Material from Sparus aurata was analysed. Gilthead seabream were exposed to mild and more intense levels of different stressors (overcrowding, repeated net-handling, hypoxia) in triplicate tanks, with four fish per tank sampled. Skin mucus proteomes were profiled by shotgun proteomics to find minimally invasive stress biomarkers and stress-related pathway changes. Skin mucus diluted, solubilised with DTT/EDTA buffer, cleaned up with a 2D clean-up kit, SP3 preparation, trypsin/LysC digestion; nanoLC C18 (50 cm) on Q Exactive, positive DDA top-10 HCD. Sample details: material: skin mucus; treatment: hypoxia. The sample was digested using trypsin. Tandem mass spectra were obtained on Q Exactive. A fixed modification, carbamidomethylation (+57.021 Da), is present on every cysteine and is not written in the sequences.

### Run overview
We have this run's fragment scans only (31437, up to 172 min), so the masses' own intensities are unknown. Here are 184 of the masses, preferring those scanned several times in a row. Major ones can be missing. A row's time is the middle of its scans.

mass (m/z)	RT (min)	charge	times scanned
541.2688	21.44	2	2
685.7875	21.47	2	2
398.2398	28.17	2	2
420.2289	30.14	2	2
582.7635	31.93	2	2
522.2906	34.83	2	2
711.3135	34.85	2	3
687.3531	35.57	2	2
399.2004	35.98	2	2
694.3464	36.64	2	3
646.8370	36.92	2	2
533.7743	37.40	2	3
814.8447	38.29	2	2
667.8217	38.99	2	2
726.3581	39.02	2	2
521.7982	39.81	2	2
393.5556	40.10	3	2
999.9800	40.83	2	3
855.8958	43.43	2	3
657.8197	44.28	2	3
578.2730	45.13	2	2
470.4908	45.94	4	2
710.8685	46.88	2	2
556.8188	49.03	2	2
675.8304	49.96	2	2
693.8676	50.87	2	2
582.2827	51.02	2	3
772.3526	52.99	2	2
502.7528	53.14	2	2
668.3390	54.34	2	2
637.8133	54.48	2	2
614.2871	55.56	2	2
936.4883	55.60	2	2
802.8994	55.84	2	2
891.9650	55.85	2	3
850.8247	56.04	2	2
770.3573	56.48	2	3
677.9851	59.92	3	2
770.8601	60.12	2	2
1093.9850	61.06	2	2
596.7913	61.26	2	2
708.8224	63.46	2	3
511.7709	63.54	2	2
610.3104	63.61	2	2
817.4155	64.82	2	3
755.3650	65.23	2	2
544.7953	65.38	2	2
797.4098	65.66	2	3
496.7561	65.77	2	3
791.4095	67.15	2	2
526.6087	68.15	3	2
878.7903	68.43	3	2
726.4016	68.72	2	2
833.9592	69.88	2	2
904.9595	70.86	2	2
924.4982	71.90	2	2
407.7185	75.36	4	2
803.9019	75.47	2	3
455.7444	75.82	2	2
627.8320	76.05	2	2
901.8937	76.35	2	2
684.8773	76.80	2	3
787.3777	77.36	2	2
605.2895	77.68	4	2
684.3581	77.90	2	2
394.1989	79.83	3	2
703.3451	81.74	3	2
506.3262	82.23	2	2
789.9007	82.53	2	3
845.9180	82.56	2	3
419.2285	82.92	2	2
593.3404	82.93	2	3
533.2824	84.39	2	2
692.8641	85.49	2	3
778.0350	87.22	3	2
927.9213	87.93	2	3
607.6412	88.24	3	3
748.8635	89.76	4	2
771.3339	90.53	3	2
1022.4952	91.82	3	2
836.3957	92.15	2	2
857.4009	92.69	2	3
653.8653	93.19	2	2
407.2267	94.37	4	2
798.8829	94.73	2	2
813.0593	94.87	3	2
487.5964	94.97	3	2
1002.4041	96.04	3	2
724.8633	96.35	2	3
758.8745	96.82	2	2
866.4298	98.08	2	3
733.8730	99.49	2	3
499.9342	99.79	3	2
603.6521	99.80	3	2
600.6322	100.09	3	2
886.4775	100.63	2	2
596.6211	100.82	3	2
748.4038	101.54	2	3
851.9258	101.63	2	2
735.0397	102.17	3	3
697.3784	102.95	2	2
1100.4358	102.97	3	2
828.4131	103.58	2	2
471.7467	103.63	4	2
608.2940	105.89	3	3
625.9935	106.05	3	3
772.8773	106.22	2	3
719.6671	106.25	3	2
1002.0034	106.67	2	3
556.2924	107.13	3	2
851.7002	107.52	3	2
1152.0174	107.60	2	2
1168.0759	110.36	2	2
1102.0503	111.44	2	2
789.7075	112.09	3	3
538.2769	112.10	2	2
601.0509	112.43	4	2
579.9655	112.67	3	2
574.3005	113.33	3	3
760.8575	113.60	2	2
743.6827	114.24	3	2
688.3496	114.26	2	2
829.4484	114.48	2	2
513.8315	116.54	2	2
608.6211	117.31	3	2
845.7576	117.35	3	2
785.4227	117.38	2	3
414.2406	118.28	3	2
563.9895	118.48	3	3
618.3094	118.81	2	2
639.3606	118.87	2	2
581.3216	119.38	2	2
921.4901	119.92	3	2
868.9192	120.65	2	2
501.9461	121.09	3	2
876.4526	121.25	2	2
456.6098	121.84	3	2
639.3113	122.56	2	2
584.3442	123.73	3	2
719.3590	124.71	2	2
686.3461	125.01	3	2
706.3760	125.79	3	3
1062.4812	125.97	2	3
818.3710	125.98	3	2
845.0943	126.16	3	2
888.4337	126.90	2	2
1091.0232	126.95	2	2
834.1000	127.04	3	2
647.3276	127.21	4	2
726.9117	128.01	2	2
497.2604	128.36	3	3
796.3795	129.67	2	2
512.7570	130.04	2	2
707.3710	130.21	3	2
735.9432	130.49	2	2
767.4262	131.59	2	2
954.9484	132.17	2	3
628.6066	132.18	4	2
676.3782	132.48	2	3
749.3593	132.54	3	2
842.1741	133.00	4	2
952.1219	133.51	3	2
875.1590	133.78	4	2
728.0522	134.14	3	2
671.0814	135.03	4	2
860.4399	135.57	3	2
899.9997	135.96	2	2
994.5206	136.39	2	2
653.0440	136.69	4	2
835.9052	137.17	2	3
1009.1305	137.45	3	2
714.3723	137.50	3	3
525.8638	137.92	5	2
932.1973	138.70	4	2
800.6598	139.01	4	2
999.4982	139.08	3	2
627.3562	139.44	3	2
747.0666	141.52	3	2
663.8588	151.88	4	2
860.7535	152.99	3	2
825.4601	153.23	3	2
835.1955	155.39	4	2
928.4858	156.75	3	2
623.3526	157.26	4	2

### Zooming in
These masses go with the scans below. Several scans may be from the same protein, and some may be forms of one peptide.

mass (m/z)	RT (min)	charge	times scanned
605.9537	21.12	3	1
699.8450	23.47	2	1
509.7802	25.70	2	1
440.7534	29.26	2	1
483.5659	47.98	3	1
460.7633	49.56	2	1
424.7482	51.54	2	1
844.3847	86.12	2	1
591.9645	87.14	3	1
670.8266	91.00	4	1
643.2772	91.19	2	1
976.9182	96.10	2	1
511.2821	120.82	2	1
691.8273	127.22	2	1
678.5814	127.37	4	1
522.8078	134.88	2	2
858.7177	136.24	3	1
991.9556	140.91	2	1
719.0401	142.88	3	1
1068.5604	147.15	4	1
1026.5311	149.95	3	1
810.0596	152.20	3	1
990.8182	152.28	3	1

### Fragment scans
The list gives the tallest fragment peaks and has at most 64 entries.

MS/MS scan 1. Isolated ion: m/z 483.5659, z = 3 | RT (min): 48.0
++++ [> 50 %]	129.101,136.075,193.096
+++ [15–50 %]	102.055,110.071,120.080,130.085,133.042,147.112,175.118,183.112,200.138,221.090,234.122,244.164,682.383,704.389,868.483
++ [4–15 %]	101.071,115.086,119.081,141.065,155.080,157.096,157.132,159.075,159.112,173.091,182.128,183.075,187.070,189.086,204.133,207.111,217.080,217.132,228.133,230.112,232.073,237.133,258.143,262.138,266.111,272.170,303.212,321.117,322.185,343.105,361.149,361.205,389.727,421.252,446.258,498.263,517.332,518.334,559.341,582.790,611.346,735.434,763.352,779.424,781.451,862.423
Fragment ions:
102.055  immonium E
110.071  immonium H
129.101  y1-H2O+
130.085  y1-NH3+
133.042  immonium C(cam)
136.075  immonium Y
147.112  y1+
193.096  a2+
221.090  b2+
258.143  internal SVA
262.138  y2+
322.185  internal ALH
361.205  y3+
421.252  internal VALH
498.263  y4+
611.346  y5+
682.383  y6+
781.451  y7+
868.483  y8+
Hits:
  GYEACSVALHVDK 99%
From: dipeptidyl-peptidase IV (DPP9, A0A671VDL2)

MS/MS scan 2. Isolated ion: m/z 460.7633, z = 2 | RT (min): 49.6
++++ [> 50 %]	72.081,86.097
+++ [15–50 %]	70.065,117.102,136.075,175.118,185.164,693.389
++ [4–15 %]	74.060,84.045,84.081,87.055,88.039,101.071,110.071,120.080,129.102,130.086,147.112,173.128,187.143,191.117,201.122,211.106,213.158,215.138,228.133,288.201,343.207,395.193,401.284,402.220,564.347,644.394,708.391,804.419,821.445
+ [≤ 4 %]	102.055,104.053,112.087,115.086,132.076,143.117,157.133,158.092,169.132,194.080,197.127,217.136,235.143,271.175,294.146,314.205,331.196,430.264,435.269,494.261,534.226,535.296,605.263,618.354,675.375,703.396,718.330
Fragment ions:
72.081  immonium V
84.045  immonium E-H2O
86.097  immonium L/I
101.071  immonium Q
102.055  immonium E
112.087  immonium R-NH3
136.075  immonium Y
158.092  y1-NH3+
175.118  y1+
211.106  b2-NH3+
228.133  b2+
271.175  y2-NH3+
288.201  y2+
401.284  y3+
402.220  y6-H2O++
564.347  y4+
675.375  y5-H2O+
693.389  y5+
804.419  y6-NH3+
821.445  y6+
Hits:
  VQEYLIR 99%
From: UTP--glucose-1-phosphate uridylyltransferase (UGP2, A0A671TX71)

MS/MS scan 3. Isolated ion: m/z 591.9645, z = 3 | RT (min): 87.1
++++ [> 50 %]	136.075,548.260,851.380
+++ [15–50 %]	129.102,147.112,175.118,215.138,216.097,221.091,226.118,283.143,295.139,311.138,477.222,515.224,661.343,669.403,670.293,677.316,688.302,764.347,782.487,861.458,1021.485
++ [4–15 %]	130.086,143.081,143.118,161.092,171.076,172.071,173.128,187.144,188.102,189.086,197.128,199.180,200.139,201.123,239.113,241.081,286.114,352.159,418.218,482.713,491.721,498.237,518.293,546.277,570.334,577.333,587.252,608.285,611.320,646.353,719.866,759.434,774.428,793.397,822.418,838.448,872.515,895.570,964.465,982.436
Fragment ions:
136.075  immonium Y
175.118  y1+
239.113  b2+
477.222  y4+
491.721  b9-H2O++
546.277  y15+++
548.260  y5+
587.252  b5+
661.343  y6+
670.293  b6-H2O+
688.302  b6+
774.428  y7+
861.458  y8+
982.436  b9-H2O+
Hits:
  HTYANTPQSLLAGMNR 90%

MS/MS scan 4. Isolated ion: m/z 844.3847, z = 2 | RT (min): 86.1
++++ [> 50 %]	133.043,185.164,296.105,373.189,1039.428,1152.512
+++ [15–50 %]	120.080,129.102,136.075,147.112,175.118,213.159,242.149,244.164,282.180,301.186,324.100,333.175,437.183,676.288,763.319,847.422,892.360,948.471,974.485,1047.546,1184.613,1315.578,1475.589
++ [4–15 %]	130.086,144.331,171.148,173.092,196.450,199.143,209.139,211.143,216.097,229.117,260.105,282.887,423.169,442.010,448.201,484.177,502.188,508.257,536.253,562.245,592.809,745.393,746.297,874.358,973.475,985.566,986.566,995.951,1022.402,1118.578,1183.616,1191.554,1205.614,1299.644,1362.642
Fragment ions:
120.080  immonium F
129.102  y1-H2O+
130.086  y1-NH3+
133.043  immonium C(cam)
136.075  immonium Y
147.112  y1+
185.164  a2+
213.159  b2+
260.105  internal VC
296.105  internal CY-CO
324.100  internal CY
333.175  y3+
373.189  b3+
423.169  internal VCY
437.183  internal CYI
448.201  y4+
508.257  a4+
536.253  b4+
562.245  y5+
676.288  y6+
746.297  y7-NH3+
763.319  y7+
892.360  y8+
1022.402  y9-NH3+
1039.428  y9+
1152.512  y10+
1315.578  y11+
Hits:
  LVCYIFESNNDGEK 99%
From: DCC-interacting protein 13-alpha (APPL1, A0A671X9V0)
Probably mixed in: LVLDEAVTGAETQSVR (2+, m/z 844.45): y1+ 175.118, y8+ 847.422, y9+ 948.471, y11+ 1118.578, y13+ 1362.642

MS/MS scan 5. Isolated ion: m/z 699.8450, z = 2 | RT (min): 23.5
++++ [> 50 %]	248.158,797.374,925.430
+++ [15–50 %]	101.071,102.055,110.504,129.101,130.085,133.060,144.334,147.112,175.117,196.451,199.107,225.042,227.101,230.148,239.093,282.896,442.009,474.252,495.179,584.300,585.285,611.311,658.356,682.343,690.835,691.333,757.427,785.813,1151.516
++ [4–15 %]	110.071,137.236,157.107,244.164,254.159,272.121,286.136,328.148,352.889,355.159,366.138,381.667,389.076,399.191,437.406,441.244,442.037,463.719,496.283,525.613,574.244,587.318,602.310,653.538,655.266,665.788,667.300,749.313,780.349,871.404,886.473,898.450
Fragment ions:
101.071  immonium Q
102.055  immonium E
129.101  y1-H2O+
130.085  y1-NH3+
147.112  y1+
199.107  internal PE-CO
227.101  internal PE
230.148  y2-H2O+
248.158  y2+
254.159  b2+
328.148  internal PET
355.159  internal QPE
399.191  b7++
474.252  y4+
496.283  b4+
584.300  y5-H2O+
585.285  y5-NH3+
602.310  y5+
611.311  b5+
682.343  b6+
690.835  prec-H2O++
691.333  prec-NH3++
780.349  b7-NH3+
797.374  b7+
925.430  b8+
1151.516  b10+
Hits:
  RPLEDADQPETK 99%
From: Far upstream element (FUSE) binding protein 1 (FUBP1, A0A671VEE0)

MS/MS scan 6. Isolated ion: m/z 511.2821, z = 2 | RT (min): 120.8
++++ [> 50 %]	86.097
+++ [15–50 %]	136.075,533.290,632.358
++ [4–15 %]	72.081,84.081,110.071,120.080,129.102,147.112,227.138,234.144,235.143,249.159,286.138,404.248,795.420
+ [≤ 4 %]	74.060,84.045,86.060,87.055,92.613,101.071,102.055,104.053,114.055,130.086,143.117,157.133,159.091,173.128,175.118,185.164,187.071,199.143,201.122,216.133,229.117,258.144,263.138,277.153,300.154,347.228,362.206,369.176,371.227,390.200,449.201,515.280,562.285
Fragment ions:
72.081  immonium V
84.045  immonium E-H2O
84.081  immonium K-NH3
86.060  a1+
86.097  immonium L/I
102.055  immonium E
114.055  b1+
129.102  y1-H2O+
130.086  y1-NH3+
136.075  immonium Y
147.112  y1+
173.128  internal LS-CO
187.071  internal EG
199.143  a2+
201.122  internal LS
216.133  y2-H2O+
227.138  b2+
229.117  internal VE
234.144  y2+
235.143  internal YV-CO
249.159  internal LY-CO
258.144  y5-H2O++
263.138  internal YV
277.153  internal LY
286.138  internal VEG
300.154  internal EGL
347.228  y3+
362.206  a3+
390.200  b3+
404.248  y4+
449.201  internal YVEG
515.280  y5-H2O+
533.290  y5+
632.358  y6+
795.420  y7+
Hits:
  (+42.01)-ALYVEGLSK 99%
From: UTP--glucose-1-phosphate uridylyltransferase (UGP2, A0A671TX71)

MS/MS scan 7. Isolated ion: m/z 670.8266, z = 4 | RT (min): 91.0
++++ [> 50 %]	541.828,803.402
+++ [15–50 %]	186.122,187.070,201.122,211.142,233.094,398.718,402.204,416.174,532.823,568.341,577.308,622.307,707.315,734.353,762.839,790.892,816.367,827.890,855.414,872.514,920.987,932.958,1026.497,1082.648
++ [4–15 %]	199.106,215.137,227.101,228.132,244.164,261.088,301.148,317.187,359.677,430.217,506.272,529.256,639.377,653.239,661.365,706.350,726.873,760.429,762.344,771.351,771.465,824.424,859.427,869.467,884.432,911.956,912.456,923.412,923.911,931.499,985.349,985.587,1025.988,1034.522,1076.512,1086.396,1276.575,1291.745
Fragment ions:
186.122  b2+
301.148  b3+
402.204  y7++
416.174  b4+
506.272  y4+
529.256  b5+
577.308  y5+
622.307  y16+++
706.350  y6+
707.315  y12++
762.344  y13-H2O++
762.839  y13-NH3++
771.351  y13++
803.402  y7+
816.367  b8+
827.890  y14++
884.432  y15++
931.499  y8+
932.958  y16++
1025.988  y18++
1026.497  b10+
1076.512  y19++
1276.575  y11+
Hits:
  GKDDITGEPLIQHDDDKPEALMSR 99%
From: GTP:AMP phosphotransferase AK3, mitochondrial (AK4, A0A671VDT3)

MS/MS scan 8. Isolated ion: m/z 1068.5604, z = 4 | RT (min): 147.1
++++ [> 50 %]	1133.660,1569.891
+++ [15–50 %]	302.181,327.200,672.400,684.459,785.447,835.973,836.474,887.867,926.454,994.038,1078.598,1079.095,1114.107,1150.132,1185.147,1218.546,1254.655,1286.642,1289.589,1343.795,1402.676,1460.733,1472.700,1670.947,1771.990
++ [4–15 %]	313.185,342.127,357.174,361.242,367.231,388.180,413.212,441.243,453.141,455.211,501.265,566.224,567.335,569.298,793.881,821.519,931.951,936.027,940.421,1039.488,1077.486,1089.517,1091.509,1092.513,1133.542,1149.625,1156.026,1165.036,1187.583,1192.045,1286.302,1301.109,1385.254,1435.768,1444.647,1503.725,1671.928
Fragment ions: none made
Hits: no peptide assigned

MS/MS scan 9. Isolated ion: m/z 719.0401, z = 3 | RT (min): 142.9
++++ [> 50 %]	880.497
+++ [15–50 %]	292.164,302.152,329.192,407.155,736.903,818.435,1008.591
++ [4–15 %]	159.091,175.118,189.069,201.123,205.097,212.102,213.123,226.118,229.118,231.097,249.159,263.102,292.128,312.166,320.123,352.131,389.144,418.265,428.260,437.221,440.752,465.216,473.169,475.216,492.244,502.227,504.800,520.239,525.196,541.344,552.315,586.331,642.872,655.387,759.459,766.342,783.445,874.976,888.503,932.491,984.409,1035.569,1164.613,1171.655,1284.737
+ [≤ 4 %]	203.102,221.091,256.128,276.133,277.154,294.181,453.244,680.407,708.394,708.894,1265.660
Fragment ions:
175.118  y1+
189.069  internal GM
201.123  internal DL-CO
205.097  internal GF
221.091  internal YG
226.118  internal PQ
229.118  internal DL
249.159  internal LY-CO
263.102  internal FD
277.154  internal LY
292.128  b3+
292.164  internal YK
302.152  internal GML
312.166  y3-NH3+
320.123  internal GFD
329.192  y3+
352.131  internal YGM
389.144  b4-H2O+
407.155  b4+
428.260  y4+
440.752  y8++
453.244  internal PQNL
465.216  internal LYGM
492.244  a5+
502.227  b5-H2O+
504.800  y9++
520.239  b5+
541.344  y5+
552.315  internal PQNLV
586.331  y10++
642.872  y11++
655.387  y6+
708.394  y12++
708.894  y12++ iso1
736.903  y13++
783.445  y7+
818.435  y14++
874.976  y15++
880.497  y8+
932.491  y16++
1008.591  y9+
1171.655  y10+
1284.737  y11+
Hits:
  SGFDLYGMLYKPQNLVPGR 99%
From: dipeptidyl-peptidase IV (DPP9, A0A671VDL2)

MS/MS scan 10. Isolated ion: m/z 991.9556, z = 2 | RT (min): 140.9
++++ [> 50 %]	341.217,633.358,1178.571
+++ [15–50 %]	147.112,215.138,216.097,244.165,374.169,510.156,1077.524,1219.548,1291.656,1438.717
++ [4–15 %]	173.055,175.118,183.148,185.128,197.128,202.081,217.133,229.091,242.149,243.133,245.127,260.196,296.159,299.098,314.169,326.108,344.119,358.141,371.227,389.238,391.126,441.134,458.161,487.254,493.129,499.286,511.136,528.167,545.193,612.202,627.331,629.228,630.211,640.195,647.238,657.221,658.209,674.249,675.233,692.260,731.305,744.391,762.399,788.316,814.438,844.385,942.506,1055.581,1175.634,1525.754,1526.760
Fragment ions:
147.112  y1+
173.055  b2+
197.128  internal IT-H2O
202.081  a3+
215.138  internal IT
217.133  internal PF-CO
229.091  internal NN
243.133  internal EI
245.127  internal PF
260.196  y2+
326.108  b4-H2O+
344.119  b4+
358.141  internal PME
371.227  y3-H2O+
374.169  internal EPF
389.238  y3+
441.134  b5-NH3+
458.161  b5+
487.254  internal PFEI
528.167  b6-NH3+
545.193  b6+
633.358  y5+
674.249  b7-H2O+
675.233  b7-NH3+
692.260  b7+
731.305  internal PMEPFE
744.391  y6-H2O+
762.399  y6+
788.316  b8-NH3+
1077.524  y9+
1178.571  y10+
1291.656  y11+
1438.717  y12+
1525.754  y13+
1526.760  y13+ iso1
Hits:
  DGGNNSFITSPMEPFEIK 90%
From: dipeptidyl-peptidase IV (DPP9, A0A671VDL2)

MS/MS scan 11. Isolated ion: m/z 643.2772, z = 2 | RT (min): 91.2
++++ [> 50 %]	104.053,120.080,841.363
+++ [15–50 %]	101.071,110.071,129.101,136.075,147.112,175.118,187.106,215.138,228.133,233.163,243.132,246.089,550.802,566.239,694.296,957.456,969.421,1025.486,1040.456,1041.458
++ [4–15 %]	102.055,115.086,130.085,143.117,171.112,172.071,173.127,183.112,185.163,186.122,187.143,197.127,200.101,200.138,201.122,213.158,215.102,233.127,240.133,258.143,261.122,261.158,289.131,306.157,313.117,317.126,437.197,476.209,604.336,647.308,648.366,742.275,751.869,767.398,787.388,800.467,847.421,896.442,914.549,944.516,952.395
Fragment ions:
101.071  immonium Q
102.055  immonium E
104.053  immonium M
120.080  immonium F
175.118  y1+
200.101  internal AQ
246.089  b3+
289.131  y2-NH3+
306.157  y2+
317.126  b4+
437.197  y3+
476.209  y7-H2O++
566.239  y4+
694.296  y5+
841.363  y6+
952.395  y7-NH3+
969.421  y7+
1040.456  y8+
1041.458  y8+ iso1
Hits:
  GGMAQFQEMMR 99%
From: UTP--glucose-1-phosphate uridylyltransferase (UGP2, A0A671TX71)

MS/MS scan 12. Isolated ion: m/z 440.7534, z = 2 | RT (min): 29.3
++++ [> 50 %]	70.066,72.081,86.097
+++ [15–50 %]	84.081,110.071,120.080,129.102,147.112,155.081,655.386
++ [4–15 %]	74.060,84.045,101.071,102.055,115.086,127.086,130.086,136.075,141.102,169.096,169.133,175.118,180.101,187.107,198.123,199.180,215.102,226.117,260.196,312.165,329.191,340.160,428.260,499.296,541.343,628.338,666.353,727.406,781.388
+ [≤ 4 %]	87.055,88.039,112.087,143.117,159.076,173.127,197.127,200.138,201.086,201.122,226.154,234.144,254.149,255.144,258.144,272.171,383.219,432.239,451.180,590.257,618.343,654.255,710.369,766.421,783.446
Relative to scan 9, this peptide measures about 1274.61 Da lighter. Shared peaks include that scan's y1+, y3+, y4+, y5+, y6+ and y7+.
Fragment ions:
70.066  immonium P
72.081  immonium V
84.045  immonium Q-NH3
86.097  immonium L/I
87.055  immonium N
101.071  immonium Q
112.087  immonium R-NH3
127.086  internal PG-CO
155.081  internal PG
169.133  internal VP-CO
175.118  y1+
197.127  internal VP
198.123  a2+
226.117  b2+
254.149  internal VPG
312.165  a3+
329.191  y3+
340.160  b3+
428.260  y4+
432.239  prec-NH3++
541.343  y5+
655.386  y6+
766.421  y7-NH3+
783.446  y7+
Hits:
  PQNLVPGR 90%
From: dipeptidyl-peptidase IV (DPP9, A0A671VDL2)

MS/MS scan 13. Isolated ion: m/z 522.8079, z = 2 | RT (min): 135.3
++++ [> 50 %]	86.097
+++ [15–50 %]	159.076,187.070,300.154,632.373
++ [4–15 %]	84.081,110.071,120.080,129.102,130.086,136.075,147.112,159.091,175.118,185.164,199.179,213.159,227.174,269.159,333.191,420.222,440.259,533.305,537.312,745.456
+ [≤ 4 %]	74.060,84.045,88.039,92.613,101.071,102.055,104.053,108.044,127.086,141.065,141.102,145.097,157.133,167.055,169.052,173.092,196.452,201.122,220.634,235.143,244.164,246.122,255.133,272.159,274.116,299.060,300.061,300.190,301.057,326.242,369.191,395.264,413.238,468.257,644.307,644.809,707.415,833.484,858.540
Fragment ions:
84.081  immonium K-NH3
86.097  immonium L/I
88.039  a1+
129.102  y1-H2O+
130.086  y1-NH3+
147.112  y1+
159.076  a2+
159.091  immonium W
185.164  internal LV-CO
187.070  b2+
199.179  internal LL-CO
201.122  internal LS
213.159  internal LV
227.174  internal LL
246.122  internal SW-CO
272.159  a3+
274.116  internal SW
300.154  b3+
300.190  internal VLS
326.242  internal LLV
333.191  y2+
413.238  b4+
420.222  y3+
533.305  y4+
632.373  y5+
745.456  y6+
858.540  y7+
Hits:
  DALLVLSWK 99%
From: dipeptidyl-peptidase IV (DPP9, A0A671VDL2)

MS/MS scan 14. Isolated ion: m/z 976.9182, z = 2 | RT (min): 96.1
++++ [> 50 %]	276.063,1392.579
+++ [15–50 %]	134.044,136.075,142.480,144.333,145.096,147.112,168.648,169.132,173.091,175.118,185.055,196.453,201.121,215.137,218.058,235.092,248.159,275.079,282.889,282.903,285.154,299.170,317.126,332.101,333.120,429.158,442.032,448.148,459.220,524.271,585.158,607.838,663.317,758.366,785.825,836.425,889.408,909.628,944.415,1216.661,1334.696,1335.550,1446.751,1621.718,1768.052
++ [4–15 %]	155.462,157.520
Fragment ions:
136.075  immonium Y
145.096  a2+
147.112  y1+
173.091  b2+
248.159  y2+
275.079  internal GGC
333.120  b3+
448.148  b4+
524.271  y4+
758.366  y6+
889.408  y7+
1335.550  y12+
1392.579  y13+
Hits:
  TACDIGGCTGAMAYEFTK 90%
From: Acetylserotonin O-methyltransferase-like (ASMTL, A0A671Y0B6)

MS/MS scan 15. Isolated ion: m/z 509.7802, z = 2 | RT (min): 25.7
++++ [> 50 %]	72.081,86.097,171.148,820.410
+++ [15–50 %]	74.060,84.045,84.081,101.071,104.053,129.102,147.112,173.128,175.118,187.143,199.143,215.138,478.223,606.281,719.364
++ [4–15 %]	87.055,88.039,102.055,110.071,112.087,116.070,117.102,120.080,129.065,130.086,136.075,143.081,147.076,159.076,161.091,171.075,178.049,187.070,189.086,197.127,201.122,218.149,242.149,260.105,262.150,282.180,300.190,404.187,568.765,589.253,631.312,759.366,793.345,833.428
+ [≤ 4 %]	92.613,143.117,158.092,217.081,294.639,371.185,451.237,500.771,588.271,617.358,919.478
Fragment ions:
72.081  immonium V
74.060  immonium T
84.045  immonium E-H2O
86.097  immonium L/I
101.071  immonium Q
102.055  immonium E
112.087  immonium R-NH3
158.092  y1-NH3+
171.148  a2+
173.128  internal VT-CO
175.118  y1+
187.143  internal TL-CO
189.086  internal SE-CO
197.127  internal TL-H2O
199.143  b2+
201.122  internal VT
215.138  internal TL
217.081  internal SE
242.149  internal LQ
262.150  y2+
282.180  b3-H2O+
294.639  y5-H2O++
300.190  b3+
451.237  y8-H2O++
478.223  y4+
500.771  prec-H2O++
588.271  y5-H2O+
589.253  y5-NH3+
606.281  y5+
719.364  y6+
820.410  y7+
919.478  y8+
Hits:
  VVTLQSESR 99%
From: DCC-interacting protein 13-alpha (APPL1, A0A671X9V0)

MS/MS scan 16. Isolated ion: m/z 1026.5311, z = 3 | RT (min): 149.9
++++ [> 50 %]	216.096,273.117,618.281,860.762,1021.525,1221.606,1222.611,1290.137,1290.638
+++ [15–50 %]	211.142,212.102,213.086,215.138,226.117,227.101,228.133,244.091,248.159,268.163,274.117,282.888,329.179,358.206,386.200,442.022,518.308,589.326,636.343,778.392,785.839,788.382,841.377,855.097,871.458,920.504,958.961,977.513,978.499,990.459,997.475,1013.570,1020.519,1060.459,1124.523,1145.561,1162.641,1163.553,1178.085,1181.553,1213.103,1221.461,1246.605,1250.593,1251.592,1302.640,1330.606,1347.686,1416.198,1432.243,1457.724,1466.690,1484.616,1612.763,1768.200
Fragment ions:
216.096  b2+
248.159  y2+
273.117  b3+
329.179  internal LNT
358.206  a4+
386.200  b4+
636.343  b6+
997.475  b10-NH3+
1020.519  prec-H2O+++
1162.641  y10+
1178.085  y20++
1213.103  y21-NH3++
1221.606  y21++
1290.137  y22++
1290.638  y22++ iso1
1457.724  b26-NH3++
Hits:
  SQGILHSFSGTETDRIWPYINSLLNTK 90%
From: GTP:AMP phosphotransferase AK3, mitochondrial (AK4, A0A671VDT3)

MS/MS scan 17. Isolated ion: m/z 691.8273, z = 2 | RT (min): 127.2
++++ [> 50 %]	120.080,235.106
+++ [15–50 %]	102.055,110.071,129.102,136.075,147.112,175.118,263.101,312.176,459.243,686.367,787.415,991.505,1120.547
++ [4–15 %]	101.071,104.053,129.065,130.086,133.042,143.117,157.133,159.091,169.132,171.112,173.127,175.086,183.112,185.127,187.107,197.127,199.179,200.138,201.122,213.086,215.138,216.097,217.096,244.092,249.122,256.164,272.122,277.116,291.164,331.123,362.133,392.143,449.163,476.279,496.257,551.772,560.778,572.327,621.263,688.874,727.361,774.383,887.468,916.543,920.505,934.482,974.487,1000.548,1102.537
Fragment ions:
102.055  immonium E
110.071  immonium H
120.080  immonium F
175.118  y1+
216.097  internal TN
235.106  a2+
249.122  internal FT
263.101  b2+
277.116  internal FE
312.176  y2+
392.143  b3+
449.163  b4+
459.243  y3+
496.257  y8++
551.772  y9-H2O++
560.778  y9++
572.327  y4+
686.367  y5+
787.415  y6+
934.482  y7+
974.487  y8-NH3+
991.505  y8+
1102.537  y9-H2O+
1120.547  y9+
Hits:
  DFEGFTNLFHR 99%
From: UTP--glucose-1-phosphate uridylyltransferase (UGP2, A0A671TX71)

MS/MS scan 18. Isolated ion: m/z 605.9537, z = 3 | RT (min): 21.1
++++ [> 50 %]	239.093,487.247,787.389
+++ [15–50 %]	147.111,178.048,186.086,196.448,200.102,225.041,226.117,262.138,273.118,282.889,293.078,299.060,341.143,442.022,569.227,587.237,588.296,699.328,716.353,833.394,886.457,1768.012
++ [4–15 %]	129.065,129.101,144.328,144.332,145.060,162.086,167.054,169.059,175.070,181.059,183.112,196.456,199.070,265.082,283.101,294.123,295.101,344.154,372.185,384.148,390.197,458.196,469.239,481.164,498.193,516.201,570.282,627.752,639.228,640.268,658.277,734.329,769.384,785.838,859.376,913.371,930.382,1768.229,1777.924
Fragment ions:
129.101  y1-H2O+
145.060  internal SG
147.111  y1+
186.086  internal GQ
199.070  b2-H2O+
200.102  internal AQ
226.117  internal PQ
262.138  y2+
273.118  internal SGQ
341.143  internal PQD
344.154  internal NAAS
372.185  y3-H2O+
384.148  b4-H2O+
390.197  y3+
469.239  y4-H2O+
487.247  y4+
498.193  b5-H2O+
516.201  b5+
569.227  b6-H2O+
570.282  y5-H2O+
587.237  b6+
588.296  y5+
640.268  b7-H2O+
658.277  b7+
699.328  y6-NH3+
716.353  y6+
769.384  y7-H2O+
787.389  y7+
886.457  y8+
930.382  b10+
Hits:
  ESGQNAASGQVAQTPQDK 99%
From: S100 calcium binding protein U (s100u, A0A671UU33)

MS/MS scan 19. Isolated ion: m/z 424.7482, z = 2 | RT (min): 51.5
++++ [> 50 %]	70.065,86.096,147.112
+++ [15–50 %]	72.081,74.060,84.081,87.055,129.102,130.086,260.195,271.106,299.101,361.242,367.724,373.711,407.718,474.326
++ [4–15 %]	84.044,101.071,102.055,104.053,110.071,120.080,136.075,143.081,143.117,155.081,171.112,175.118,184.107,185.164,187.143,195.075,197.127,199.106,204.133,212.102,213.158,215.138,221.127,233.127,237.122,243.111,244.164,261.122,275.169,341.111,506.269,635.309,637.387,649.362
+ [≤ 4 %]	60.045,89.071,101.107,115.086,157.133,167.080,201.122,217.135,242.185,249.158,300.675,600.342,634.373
Fragment ions:
70.065  immonium P
74.060  immonium T
84.081  immonium K-NH3
86.096  immonium L/I
87.055  a1+
101.107  immonium K
129.102  y1-H2O+
130.086  y1-NH3+
136.075  immonium Y
147.112  y1+
184.107  a2+
187.143  internal IT-CO
195.075  b2-NH3+
197.127  internal IT-H2O
212.102  b2+
215.138  internal IT
233.127  internal PY-CO
242.185  y2-H2O+
260.195  y2+
261.122  internal PY
361.242  y3+
367.724  y6++
474.326  y4+
637.387  y5+
Hits:
  NPYITLK 99%
From: dipeptidyl-peptidase IV (DPP9, A0A671VDL2)

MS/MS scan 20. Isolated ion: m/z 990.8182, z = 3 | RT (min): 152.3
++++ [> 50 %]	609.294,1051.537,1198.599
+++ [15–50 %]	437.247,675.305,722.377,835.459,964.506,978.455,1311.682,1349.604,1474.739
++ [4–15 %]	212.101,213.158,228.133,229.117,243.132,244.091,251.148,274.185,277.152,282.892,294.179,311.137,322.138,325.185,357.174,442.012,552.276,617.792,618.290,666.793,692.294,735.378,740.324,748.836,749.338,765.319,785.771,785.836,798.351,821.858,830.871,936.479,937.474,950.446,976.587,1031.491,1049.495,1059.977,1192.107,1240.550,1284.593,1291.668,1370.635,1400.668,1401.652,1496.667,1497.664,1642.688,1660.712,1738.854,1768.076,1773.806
Fragment ions:
229.117  b2+
243.132  internal EL
244.091  internal DQ
251.148  internal LH
274.185  y2+
277.152  internal YL
311.137  internal FY
357.174  b3+
437.247  y3+
552.276  y4+
609.294  y5+
617.792  b11++
618.290  b11++ iso1
666.793  b12-NH3++
675.305  b12++
722.377  y6+
735.378  b6+
740.324  b13-NH3++
748.836  b13++
749.338  b13++ iso1
821.858  b14-NH3++
835.459  y7+
964.506  y8+
978.455  b8+
1031.491  b9-H2O+
1049.495  b9+
1051.537  y9+
1059.977  b18-NH3++
1198.599  y10+
1311.682  y11+
1349.604  b12+
1474.739  y12+
1496.667  b13+
1497.664  b13+ iso1
1642.688  b14-NH3+
Hits:
  IDQLHQDQANADFYLFSELLGDYVR 99%
From: Sorting nexin-2 (SNX2, A0A671UT52)

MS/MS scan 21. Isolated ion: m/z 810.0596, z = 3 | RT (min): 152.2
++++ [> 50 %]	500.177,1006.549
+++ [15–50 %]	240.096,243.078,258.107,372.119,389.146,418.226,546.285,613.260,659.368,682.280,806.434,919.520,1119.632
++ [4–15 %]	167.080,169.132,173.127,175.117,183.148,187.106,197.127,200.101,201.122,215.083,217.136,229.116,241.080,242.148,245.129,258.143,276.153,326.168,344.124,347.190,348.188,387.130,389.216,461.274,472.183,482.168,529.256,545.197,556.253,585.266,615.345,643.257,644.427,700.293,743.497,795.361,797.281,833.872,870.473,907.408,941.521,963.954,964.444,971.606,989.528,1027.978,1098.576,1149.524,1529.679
Fragment ions:
229.116  y2-NH3+
387.130  b3+
545.197  b9++
615.345  y5+
643.257  b11-H2O++
797.281  b7+
833.872  b14++
907.408  b15++
963.954  b16++
1027.978  b17++
1529.679  b13+
Hits:
  CPESGEHYEITLLHFLQQNL 90%
From: dipeptidyl-peptidase IV (DPP9, A0A671VDL2)

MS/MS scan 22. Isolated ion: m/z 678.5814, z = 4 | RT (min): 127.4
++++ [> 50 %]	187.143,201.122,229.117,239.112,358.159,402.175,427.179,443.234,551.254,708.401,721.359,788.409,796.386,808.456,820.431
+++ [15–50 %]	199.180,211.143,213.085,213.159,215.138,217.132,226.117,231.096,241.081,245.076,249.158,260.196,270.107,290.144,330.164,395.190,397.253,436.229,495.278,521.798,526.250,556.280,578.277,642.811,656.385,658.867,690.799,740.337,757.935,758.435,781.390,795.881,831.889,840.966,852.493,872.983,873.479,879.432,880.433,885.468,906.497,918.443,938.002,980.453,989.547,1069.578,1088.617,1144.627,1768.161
Fragment ions:
239.112  b2+
402.175  b3+
443.234  y8++
578.277  y5+
690.799  b12++
740.337  b13++
788.409  y7+
885.468  y8+
Hits:
  THYPCLVDAEGHVISFPPITNSEK 90%
From: Leucine rich repeat containing 47 (LRRC47, A0A671U3E4)
Probably mixed in: GTEETVVDIVHNEVIHLK (3+, m/z 678.03): y2+ 260.196, y3+ 397.253, y7+ 852.493, y8+ 989.547, y9+ 1088.617

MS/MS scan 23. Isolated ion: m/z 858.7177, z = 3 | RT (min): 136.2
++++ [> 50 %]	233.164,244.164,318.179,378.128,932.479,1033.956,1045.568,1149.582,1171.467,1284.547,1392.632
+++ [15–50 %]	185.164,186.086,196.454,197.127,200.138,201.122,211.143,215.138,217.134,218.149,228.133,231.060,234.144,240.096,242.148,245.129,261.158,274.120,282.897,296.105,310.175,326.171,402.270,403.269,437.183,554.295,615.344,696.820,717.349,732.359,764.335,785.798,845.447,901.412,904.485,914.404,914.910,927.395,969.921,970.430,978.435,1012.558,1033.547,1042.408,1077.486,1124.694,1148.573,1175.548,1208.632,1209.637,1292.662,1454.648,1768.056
Fragment ions:
231.060  b2+
310.175  y2+
378.128  b3+
554.295  y4+
696.820  y10++
914.404  y14++
914.910  y14++ iso1
969.921  y15-NH3++
970.430  y15-NH3++ iso1
978.435  y15++
1033.956  y16-NH3++
1392.632  y10+
Hits:
  DDFLQQNGYTPYDRFCPFYK 90%
From: H(+)-transporting two-sector ATPase (ATP6V1A, A0A671W5Z2)

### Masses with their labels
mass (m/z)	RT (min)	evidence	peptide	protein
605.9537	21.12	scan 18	ESGQNAASGQVAQTPQDK	s100u
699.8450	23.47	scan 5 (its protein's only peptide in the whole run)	RPLEDADQPETK	FUBP1 (rests on one peptide)
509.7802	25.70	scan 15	VVTLQSESR	APPL1
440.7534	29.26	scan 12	PQNLVPGR	DPP9
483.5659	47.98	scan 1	GYEACSVALHVDK	DPP9
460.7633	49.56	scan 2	VQEYLIR	UGP2
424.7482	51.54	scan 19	NPYITLK	DPP9
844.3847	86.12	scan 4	LVCYIFESNNDGEK	APPL1
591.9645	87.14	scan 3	HTYANTPQSLLAGMNR	-
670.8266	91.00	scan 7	GKDDITGEPLIQHDDDKPEALMSR	AK4
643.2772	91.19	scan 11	GGMAQFQEMMR	UGP2
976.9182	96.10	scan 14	TACDIGGCTGAMAYEFTK	ASMTL
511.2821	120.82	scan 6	(+42.01)-ALYVEGLSK	UGP2
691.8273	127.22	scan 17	DFEGFTNLFHR	UGP2
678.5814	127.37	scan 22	THYPCLVDAEGHVISFPPITNSEK	LRRC47
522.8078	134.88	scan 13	DALLVLSWK	DPP9
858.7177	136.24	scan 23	DDFLQQNGYTPYDRFCPFYK	ATP6V1A
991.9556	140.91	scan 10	DGGNNSFITSPMEPFEIK	DPP9
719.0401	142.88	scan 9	SGFDLYGMLYKPQNLVPGR	DPP9
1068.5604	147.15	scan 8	unlabelled	-
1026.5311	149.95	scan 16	SQGILHSFSGTETDRIWPYINSLLNTK	AK4
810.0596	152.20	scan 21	CPESGEHYEITLLHFLQQNL	DPP9
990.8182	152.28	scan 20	IDQLHQDQANADFYLFSELLGDYVR	SNX2

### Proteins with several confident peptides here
- Scans 1, 9, 10, 12, 13, 19 and 21: 7 peptides of dipeptidyl-peptidase IV (DPP9, A0A671VDL2). These scans cover residues 163-171, 229-246, 376-382, 686-704, 849-861 and 913-932 of its 932 residues.
- Scans 2, 6, 11 and 17: 4 peptides of UTP--glucose-1-phosphate uridylyltransferase (UGP2, A0A671TX71). These scans cover residues 2-10, 15-25, 54-64 and 439-445 of its 508 residues.
- Scans 4 and 15: 2 peptides of DCC-interacting protein 13-alpha (APPL1, A0A671X9V0). These scans cover residues 353-361 and 598-611 of its 708 residues.
- Scans 7 and 16: 2 peptides of GTP:AMP phosphotransferase AK3, mitochondrial (AK4, A0A671VDT3). These scans cover residues 146-169 and 186-212 of its 226 residues.